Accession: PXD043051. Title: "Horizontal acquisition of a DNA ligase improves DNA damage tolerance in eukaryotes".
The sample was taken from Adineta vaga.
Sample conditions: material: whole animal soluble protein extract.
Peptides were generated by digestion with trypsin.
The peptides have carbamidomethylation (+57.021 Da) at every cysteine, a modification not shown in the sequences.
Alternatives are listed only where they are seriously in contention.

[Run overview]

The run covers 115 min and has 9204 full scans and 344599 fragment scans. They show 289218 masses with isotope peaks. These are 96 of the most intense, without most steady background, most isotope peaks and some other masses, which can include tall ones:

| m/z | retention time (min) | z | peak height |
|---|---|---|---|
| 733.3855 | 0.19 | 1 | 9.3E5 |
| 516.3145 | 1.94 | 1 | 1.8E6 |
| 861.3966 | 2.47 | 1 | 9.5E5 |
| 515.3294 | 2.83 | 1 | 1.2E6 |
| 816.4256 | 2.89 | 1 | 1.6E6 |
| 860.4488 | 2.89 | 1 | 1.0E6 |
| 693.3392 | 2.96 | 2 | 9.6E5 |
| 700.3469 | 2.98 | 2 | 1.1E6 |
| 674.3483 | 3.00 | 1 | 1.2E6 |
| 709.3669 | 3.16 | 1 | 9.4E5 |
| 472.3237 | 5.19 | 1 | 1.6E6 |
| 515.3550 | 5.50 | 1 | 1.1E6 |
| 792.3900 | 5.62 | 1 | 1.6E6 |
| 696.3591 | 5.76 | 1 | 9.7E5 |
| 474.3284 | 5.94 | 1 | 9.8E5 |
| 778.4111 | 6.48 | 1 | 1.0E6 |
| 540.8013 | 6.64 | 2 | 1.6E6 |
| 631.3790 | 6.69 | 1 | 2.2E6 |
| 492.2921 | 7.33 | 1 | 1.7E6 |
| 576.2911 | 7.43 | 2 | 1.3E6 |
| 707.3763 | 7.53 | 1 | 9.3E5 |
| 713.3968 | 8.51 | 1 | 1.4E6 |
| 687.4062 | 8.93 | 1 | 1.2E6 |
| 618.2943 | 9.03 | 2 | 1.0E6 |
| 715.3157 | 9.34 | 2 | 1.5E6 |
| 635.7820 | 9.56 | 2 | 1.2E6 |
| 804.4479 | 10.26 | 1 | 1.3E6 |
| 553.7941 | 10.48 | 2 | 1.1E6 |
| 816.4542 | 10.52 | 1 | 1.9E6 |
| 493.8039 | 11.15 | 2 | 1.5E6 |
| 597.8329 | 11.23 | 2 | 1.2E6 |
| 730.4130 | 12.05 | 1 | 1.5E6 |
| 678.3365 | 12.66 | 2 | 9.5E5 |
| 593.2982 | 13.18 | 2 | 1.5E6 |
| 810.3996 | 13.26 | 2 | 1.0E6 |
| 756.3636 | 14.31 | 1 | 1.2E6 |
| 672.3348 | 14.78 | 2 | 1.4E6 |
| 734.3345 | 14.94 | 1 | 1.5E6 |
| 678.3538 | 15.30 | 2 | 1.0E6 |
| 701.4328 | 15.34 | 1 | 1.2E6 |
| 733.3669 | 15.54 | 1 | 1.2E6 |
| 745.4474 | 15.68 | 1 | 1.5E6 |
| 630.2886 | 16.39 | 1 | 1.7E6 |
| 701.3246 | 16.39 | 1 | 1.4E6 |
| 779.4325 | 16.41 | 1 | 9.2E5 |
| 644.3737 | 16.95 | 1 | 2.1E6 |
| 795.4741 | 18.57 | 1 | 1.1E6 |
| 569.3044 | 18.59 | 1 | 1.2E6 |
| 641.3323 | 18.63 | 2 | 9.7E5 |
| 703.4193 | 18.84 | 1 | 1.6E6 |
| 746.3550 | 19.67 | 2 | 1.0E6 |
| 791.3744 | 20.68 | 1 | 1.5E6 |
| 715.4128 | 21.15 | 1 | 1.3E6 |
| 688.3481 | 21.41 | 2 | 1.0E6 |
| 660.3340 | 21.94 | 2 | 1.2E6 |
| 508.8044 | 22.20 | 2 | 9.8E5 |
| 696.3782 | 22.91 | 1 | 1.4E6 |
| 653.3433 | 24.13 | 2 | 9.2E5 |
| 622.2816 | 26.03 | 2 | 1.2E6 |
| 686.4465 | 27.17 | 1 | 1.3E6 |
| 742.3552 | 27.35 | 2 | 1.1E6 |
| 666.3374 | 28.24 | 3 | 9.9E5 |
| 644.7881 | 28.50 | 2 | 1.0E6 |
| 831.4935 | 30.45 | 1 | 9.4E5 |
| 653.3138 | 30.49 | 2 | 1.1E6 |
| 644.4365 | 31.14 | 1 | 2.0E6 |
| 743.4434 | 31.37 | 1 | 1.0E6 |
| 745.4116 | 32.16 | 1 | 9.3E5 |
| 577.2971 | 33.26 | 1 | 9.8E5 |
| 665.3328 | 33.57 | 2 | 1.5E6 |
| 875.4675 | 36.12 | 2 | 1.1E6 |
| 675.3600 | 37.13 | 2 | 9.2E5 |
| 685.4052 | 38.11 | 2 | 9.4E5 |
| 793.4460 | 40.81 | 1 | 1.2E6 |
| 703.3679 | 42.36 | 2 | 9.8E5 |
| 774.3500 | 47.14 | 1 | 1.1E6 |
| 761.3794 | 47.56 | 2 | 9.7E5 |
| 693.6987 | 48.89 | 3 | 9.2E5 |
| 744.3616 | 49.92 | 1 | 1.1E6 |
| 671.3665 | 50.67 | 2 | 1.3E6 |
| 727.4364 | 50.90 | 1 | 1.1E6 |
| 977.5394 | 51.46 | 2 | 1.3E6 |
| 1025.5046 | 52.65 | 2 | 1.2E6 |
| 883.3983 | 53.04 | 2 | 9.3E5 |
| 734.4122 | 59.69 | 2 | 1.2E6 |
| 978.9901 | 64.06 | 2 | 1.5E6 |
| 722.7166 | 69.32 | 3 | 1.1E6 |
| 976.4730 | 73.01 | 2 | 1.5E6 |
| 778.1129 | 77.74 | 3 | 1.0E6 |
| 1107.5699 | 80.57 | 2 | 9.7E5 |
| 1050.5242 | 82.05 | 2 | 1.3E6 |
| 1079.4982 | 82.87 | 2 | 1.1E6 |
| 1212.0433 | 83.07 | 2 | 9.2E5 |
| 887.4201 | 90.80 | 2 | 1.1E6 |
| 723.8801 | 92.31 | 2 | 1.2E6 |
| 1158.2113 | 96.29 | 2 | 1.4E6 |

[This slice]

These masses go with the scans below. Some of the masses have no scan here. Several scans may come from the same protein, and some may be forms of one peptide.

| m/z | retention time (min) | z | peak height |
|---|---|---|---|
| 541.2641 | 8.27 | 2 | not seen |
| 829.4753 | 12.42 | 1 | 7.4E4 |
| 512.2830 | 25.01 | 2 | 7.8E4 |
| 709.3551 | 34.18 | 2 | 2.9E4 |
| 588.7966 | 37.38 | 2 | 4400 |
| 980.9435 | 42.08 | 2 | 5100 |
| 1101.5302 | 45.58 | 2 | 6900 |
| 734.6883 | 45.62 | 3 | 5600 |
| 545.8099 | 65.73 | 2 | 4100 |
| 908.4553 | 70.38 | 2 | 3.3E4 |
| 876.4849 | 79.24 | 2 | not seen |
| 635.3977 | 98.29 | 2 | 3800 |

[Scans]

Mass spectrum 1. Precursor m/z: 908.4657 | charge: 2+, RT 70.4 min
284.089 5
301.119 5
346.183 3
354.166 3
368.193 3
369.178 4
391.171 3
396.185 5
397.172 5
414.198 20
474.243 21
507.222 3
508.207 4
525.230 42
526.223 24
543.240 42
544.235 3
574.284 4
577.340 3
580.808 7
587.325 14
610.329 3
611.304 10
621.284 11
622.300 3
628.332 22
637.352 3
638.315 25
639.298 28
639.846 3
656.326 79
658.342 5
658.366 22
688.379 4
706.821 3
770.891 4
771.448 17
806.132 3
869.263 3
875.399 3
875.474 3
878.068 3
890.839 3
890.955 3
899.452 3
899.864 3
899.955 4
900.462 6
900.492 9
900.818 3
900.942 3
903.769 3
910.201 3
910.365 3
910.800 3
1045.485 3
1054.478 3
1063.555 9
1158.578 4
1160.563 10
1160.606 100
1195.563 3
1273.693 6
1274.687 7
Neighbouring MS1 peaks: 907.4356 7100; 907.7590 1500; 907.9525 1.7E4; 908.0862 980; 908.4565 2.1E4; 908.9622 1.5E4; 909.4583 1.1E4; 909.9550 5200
Interpreted peaks: nothing assigned
Rank 1: no reliable match

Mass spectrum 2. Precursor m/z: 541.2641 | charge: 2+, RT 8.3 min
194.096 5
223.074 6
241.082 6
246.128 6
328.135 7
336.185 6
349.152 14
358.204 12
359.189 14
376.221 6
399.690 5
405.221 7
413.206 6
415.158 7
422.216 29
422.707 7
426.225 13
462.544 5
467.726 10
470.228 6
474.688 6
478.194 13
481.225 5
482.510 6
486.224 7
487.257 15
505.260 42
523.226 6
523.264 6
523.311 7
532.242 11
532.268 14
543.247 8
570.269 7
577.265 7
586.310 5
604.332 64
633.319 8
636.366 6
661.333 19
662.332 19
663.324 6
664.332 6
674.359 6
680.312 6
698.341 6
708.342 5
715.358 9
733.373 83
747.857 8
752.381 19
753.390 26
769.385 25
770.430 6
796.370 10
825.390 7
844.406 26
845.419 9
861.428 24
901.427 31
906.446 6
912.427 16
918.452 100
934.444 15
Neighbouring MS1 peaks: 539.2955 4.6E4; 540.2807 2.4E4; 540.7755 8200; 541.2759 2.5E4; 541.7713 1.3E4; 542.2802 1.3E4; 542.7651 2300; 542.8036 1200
Interpreted peaks: y8 (918.452) | y6 (733.373) | y5 (604.332) | y4 (505.260) | y8-NH3 (901.427) | y7-H2O 2+ (422.216) | y7-NH3 (844.406) | y7 (861.428) | y4-H2O (487.257) | y3-NH3 (359.189) | b3 (349.152) | b4 (478.194) | y3-H2O (358.204) | y6-H2O (715.358) | y7-NH3 2+ (422.707) | b5 (577.265) | internal-QEVE (486.224) | y3 (376.221) | y5-H2O (586.310)
Rank 1: YGQEVEQTK, probability 0.99
Protein: WD repeat-containing protein 7 (EDS130_LOCUS28852, A0A815BAM8, Adineta ricciae)

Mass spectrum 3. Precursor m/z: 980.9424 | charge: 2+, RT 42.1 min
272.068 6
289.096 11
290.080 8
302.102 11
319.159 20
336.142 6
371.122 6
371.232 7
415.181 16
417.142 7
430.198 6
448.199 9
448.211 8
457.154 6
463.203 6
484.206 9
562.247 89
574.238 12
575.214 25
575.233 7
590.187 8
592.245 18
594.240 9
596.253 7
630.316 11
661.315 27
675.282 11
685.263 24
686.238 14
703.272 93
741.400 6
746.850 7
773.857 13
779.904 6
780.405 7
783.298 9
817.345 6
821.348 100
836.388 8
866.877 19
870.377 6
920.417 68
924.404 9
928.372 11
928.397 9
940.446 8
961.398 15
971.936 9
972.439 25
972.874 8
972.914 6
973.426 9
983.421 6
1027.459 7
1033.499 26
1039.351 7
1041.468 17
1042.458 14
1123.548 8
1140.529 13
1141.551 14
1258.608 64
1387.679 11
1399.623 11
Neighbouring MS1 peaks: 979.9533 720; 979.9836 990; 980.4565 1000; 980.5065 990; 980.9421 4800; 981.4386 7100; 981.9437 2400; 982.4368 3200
Interpreted peaks: y7 (821.348) | b6 (703.272) | y5 (562.247) | y8 (920.417) | y11 (1258.608) | y6 (661.315) | y9 (1033.499) | b5 (575.214) | p-NH3 2+ (972.439) | b6-H2O (685.263) | y3 (319.159) | y15 2+ (866.877) | b9 (1041.468) | b4 (415.181) | b6-NH3 (686.238) | y13 2+ (773.857) | b10 (1140.529) | b12 (1399.623) | internal-CQ (289.096) | b8 (928.372) | y4 (448.199) | p-H2O 2+ (971.936) | b7-NH3 (783.298) | y16 2+ (924.404) | internal-EC (290.080) | internal-EC-H2O (272.068) | y4-H2O (430.198)
Rank 1: IDGECQPQIVCVNEDGK, probability 0.99
Protein: K Homology domain-containing protein (EDS130_LOCUS21476, A0A814FEY1, Adineta ricciae)

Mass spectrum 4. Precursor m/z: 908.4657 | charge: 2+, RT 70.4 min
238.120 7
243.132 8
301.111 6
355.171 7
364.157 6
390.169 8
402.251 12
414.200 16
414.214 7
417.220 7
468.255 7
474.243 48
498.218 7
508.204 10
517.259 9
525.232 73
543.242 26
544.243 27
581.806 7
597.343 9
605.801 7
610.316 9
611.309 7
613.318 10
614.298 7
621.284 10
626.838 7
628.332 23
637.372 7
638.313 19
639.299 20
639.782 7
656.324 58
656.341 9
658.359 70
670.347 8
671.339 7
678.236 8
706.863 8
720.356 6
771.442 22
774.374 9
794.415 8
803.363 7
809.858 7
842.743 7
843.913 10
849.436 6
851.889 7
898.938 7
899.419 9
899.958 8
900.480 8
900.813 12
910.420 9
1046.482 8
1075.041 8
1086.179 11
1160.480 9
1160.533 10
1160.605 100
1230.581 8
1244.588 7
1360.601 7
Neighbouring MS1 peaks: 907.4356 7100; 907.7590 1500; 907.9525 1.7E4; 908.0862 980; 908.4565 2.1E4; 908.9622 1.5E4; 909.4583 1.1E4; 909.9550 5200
Interpreted peaks: nothing assigned
Rank 1: unassigned

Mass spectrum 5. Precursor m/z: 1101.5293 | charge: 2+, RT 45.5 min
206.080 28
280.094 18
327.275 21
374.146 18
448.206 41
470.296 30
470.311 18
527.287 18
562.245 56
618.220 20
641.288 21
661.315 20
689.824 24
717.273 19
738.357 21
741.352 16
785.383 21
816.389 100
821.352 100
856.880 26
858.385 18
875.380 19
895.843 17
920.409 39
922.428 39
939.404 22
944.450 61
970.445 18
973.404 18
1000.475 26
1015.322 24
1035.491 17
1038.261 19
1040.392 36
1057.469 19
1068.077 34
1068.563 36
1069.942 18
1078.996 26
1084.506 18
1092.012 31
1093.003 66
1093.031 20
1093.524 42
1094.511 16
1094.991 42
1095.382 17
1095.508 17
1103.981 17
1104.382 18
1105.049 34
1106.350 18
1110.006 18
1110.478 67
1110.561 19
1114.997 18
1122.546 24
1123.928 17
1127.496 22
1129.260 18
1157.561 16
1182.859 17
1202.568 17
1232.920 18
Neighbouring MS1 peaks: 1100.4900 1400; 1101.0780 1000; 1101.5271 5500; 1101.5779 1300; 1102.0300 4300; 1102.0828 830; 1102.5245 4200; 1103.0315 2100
Compared with scan 3, the neutral mass is about 241.17 Da heavier. The peaks in common include that scan's y4, y5, y6, y7 and y8. Moved by the same mass: that scan's b5 to 816.389 (b7 here), b6 to 944.450 (b8 here).
Interpreted peaks: b7 (816.389) | y7 (821.352) | b8 (944.450) | y5 (562.245) | y4 (448.206) | y8 (920.409) | b4 (470.296) | a3 (327.275) | y6 (661.315) | internal-CVN (374.146)
Rank 1: LKIDGECQPQIVCVNEDGK, probability 0.90
Protein: K Homology domain-containing protein (EDS130_LOCUS21476, A0A814FEY1, Adineta ricciae)

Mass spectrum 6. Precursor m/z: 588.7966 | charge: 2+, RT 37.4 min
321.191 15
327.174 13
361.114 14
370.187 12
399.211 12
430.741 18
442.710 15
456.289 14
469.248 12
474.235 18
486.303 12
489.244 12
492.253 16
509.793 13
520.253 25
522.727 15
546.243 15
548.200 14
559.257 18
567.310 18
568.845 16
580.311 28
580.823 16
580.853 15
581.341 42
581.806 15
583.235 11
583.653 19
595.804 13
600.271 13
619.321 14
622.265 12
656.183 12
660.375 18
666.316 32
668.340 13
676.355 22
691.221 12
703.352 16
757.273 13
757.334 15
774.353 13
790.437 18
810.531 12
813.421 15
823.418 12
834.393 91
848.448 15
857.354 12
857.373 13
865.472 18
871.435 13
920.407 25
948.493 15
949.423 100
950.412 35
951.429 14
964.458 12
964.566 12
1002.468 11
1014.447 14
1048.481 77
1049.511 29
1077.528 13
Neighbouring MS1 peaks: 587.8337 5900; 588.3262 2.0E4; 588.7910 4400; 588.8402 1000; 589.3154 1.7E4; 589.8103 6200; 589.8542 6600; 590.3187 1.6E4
Interpreted peaks: y7 (949.423) | y6 (834.393) | y8 (1048.481) | b4 (474.235) | y5 (703.352) | b6-NH3 (757.334) | internal-DMN (361.114) | b6 (774.353) | b8 (1002.468)
Rank 1: KVDMNWLDR, probability 0.90
Protein: WD repeat-containing protein 7 (EDS130_LOCUS28852, A0A815BAM8, Adineta ricciae)

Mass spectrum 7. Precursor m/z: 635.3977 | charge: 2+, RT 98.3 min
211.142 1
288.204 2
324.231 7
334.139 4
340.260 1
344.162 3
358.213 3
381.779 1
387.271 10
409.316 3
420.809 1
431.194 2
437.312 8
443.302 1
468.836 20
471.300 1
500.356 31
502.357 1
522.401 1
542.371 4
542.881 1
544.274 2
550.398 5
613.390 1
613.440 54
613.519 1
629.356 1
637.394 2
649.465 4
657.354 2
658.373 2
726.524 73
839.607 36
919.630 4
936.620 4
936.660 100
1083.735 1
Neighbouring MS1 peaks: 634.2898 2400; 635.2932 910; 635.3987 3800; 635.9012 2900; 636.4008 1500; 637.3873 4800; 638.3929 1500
Interpreted peaks: y6 (726.524) | y5 (613.440) | y4 (500.356) | y3 (387.271) | internal-PILI (437.312) | internal-PIL (324.231) | internal-PILIVI (649.465) | y2 (288.204) | internal-TTMP (431.194) | b5 (544.274) | internal-PI (211.142) | internal-ILI (340.260)
Rank 1: LTTMPILIVIR, probability 0.45; alternatively another sequence or form, probability 0.55
Protein: Uncharacterized protein (XAT740_LOCUS37723, A0A815QQF7, Adineta ricciae), if the peptide is right

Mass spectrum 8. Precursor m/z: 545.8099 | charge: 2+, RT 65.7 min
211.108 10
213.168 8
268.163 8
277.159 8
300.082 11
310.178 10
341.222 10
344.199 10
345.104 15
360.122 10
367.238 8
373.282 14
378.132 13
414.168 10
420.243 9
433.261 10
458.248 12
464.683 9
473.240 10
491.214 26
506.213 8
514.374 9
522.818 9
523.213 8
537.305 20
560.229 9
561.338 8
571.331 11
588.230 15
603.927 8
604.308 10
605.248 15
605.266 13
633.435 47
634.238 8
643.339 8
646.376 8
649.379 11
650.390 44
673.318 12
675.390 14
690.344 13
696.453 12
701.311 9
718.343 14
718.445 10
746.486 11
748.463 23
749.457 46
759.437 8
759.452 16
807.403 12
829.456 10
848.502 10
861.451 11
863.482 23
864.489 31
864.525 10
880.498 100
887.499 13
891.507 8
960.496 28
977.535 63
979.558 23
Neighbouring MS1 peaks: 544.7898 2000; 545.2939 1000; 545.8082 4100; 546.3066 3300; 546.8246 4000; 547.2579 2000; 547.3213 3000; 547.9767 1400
Interpreted peaks: y8 (977.535) | y5 (633.435) | internal-DDFL (491.214) | y7 (863.482) | y6 (748.463) | internal-NDD (345.104) | b5-NH3 (588.230) | b6 (718.343) | y3 (373.282) | internal-DDF (378.132) | a6 (690.344) | b2-NH3 (211.108) | b6-NH3 (701.311)
Rank 1: INDDFLLIK, probability 0.95
Protein: WD repeat-containing protein 7 (EDS130_LOCUS28852, A0A815BAM8, Adineta ricciae)

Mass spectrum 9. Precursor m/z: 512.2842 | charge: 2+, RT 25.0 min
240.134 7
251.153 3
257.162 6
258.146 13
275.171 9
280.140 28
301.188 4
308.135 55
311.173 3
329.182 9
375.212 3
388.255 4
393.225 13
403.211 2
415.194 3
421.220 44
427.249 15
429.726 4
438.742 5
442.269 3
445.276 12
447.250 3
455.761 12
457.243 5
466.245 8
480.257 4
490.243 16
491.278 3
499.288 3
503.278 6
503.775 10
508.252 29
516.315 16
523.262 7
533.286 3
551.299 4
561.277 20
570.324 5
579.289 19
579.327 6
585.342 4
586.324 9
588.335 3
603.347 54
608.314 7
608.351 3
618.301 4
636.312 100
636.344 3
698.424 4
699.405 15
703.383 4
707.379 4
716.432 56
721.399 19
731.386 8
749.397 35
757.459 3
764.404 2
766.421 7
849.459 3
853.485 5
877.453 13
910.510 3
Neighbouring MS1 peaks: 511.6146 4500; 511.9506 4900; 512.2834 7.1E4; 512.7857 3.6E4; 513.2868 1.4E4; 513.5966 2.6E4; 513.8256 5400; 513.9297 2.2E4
Interpreted peaks: b5 (636.312) | y6 (716.432) | b2 (308.135) | y5 (603.347) | b3 (421.220) | b6 (749.397) | b4 (508.252) | a2 (280.140) | a6 (721.399) | b4-H2O (490.243) | y4 (516.315) | y6-NH3 (699.405) | y2-NH3 (258.146) | a3 (393.225) | b7 (877.453) | p-NH3 2+ (503.775) | internal-QLS (329.182) | y2 (275.171) | y5-NH3 (586.324) | b6-H2O (731.386) | a5 (608.314) | y2-H2O (257.162) | p-H2O 2+ (503.278) | internal-QLSQ (457.243) | b5-H2O (618.301) | y6-H2O (698.424) | y3 (388.255) | y5-H2O (585.342) | a4 (480.257) | a7 (849.459) | y4-NH3 (499.288) | internal-LSQL (442.269) | internal-QLS-H2O (311.173) | b3-H2O (403.211)
Rank 1: [Acetyl]-HQLSQLQK, probability 0.99
Protein: EF-hand domain-containing protein (KXQ929_LOCUS1185, A0A818IB22, Adineta steineri)

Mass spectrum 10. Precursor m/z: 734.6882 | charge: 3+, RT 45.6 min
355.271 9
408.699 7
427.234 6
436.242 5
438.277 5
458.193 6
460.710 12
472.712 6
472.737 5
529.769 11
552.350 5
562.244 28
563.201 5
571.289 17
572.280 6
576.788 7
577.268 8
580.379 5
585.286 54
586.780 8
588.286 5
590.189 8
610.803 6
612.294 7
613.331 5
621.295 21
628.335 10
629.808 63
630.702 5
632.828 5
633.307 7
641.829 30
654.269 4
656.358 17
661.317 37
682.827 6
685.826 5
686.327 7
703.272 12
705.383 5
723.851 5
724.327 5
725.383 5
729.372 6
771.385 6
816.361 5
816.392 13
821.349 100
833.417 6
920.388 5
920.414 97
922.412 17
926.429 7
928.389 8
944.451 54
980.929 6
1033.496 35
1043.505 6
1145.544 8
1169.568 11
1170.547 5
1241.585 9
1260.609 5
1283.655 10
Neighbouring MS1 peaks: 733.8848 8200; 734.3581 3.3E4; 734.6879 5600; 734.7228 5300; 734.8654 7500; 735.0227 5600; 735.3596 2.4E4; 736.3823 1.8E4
The same neutral mass as scan 5, in a different charge state and at about the same time. The peaks in common include scan 5's b7, b8, y5, y6, y7 and y8.
Interpreted peaks: y7 (821.349) | y8 (920.414) | y11 2+ (629.808) | b8 (944.451) | b10 2+ (585.286) | y6 (661.317) | y9 (1033.496) | b11 2+ (641.829) | y5 (562.244) | y11-NH3 2+ (621.295) | b6 (656.358) | b7 (816.392) | y8 2+ (460.710) | b10 (1169.568) | b3 (355.271) | y11-NH3 (1241.585) | b11-NH3 2+ (633.307) | b8-H2O (926.429) | b7 2+ (408.699) | y10-H2O 2+ (572.280) | y17 2+ (980.929) | b13 2+ (771.385) | b8 2+ (472.737) | b11-H2O 2+ (632.828)
Rank 1: LKIDGECQPQIVCVNEDGK, probability 0.99
Protein: K Homology domain-containing protein (EDS130_LOCUS21476, A0A814FEY1, Adineta ricciae)

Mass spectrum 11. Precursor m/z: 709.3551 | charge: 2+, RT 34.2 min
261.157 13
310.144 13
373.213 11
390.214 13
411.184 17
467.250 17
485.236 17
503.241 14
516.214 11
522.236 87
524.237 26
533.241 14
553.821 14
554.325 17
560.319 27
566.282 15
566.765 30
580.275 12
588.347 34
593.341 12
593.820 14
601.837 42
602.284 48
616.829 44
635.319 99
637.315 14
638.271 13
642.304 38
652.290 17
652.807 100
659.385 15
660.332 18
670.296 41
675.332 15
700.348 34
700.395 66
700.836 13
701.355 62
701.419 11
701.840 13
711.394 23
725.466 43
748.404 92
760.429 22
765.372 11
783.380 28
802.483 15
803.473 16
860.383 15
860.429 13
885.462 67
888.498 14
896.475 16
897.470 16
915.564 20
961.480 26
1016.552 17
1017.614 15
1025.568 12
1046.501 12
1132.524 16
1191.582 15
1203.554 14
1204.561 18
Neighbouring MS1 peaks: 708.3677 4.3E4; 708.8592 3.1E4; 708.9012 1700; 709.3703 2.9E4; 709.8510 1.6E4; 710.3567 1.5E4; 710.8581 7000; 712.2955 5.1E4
Interpreted peaks: y11 2+ (652.807) | y5 (635.319) | y6 (748.404) | y4 (522.236) | y7 (885.462) | y10 2+ (602.284) | b6 (670.296) | a6 (642.304) | p-H2O 2+ (700.348) | y9 2+ (566.765) | b7 (783.380) | y10 isotope (1204.561) | b6-H2O (652.290) | internal-CHL (411.184) | b8 (896.475) | y9 (1132.524) | y10 (1203.554) | b5 (533.241) | p-NH3 2+ (700.836) | b4 (373.213) | b7-H2O (765.372)
Rank 1: LTASCHLITMDR, probability 0.99
Protein: WD repeat-containing protein 7 (EDS130_LOCUS28852, A0A815BAM8, Adineta ricciae)

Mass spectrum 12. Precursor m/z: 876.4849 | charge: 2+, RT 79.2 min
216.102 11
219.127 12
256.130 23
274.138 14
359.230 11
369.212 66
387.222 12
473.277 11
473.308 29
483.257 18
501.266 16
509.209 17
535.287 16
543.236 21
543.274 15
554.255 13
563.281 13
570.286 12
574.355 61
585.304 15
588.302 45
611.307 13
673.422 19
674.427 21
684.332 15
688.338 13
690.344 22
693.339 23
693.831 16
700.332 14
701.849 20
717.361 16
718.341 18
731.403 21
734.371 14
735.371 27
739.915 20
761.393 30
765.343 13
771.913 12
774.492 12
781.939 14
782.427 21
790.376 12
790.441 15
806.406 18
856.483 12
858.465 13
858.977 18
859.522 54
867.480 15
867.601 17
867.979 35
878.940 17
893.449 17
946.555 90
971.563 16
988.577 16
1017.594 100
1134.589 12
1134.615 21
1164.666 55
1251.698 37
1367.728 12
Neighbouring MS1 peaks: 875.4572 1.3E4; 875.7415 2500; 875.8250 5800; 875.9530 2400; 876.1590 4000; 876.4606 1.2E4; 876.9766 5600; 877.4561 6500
Interpreted peaks: y10 (1017.594) | y9 (946.555) | b4-H2O (369.212) | y11 (1164.666) | y8 (859.522) | b6 (588.302) | y12 (1251.698) | p-NH3 2+ (867.979) | b7 (735.371) | b3-H2O (256.130) | y14-NH3 2+ (731.403) | y14 2+ (739.915) | y6 (673.422) | b8 (806.406) | b7-NH3 (718.341) | b5-H2O (483.257) | b9 (893.449) | b7-H2O (717.361) | b5 (501.266) | y15 2+ (790.441) | p-H2O 2+ (867.480) | b3 (274.138) | y15-NH3 2+ (781.939) | b6-H2O (570.286) | b4 (387.222) | a4 (359.230)
Rank 1: ATTLNSFASSVITNVVK, probability 0.99
Protein: Uncharacterized protein (EDS130_LOCUS14970, A0A814GZI6, Adineta ricciae)

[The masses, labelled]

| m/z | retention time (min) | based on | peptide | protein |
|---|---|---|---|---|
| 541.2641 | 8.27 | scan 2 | YGQEVEQTK | WD repeat-containing protein 7 (A0A815BAM8) |
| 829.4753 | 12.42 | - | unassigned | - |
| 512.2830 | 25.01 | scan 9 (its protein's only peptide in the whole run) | [Acetyl]-HQLSQLQK | EF-hand domain-containing protein (A0A818IB22) (rests on one peptide) |
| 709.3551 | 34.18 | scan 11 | LTASCHLITMDR | WD repeat-containing protein 7 (A0A815BAM8) |
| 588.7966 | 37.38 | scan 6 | KVDMNWLDR | WD repeat-containing protein 7 (A0A815BAM8) |
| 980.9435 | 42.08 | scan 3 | IDGECQPQIVCVNEDGK | K Homology domain-containing protein (A0A814FEY1) |
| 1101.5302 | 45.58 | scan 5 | LKIDGECQPQIVCVNEDGK | K Homology domain-containing protein (A0A814FEY1) |
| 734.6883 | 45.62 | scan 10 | LKIDGECQPQIVCVNEDGK | K Homology domain-containing protein (A0A814FEY1) |
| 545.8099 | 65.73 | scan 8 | INDDFLLIK | WD repeat-containing protein 7 (A0A815BAM8) |
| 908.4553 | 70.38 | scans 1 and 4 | unassigned | - |
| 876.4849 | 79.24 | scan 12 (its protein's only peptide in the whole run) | ATTLNSFASSVITNVVK | Uncharacterized protein (A0A814GZI6) (rests on one peptide) |
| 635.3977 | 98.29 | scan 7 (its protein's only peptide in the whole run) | LTTMPILIVIR (only a guess) | Uncharacterized protein (A0A815QQF7), if the peptide is right (rests on one peptide) |

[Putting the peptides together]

- Scans 2, 6, 8 and 11: 4 peptides of WD repeat-containing protein 7 (EDS130_LOCUS28852, A0A815BAM8, Adineta ricciae). These scans cover residues 423-434, 582-590, 1036-1044 and 1395-1403 of its 1421 residues.
- Scans 3, 5 and 10: 2 peptides of K Homology domain-containing protein (EDS130_LOCUS21476, A0A814FEY1, Adineta ricciae). These scans cover residues 131-149 of its 239 residues.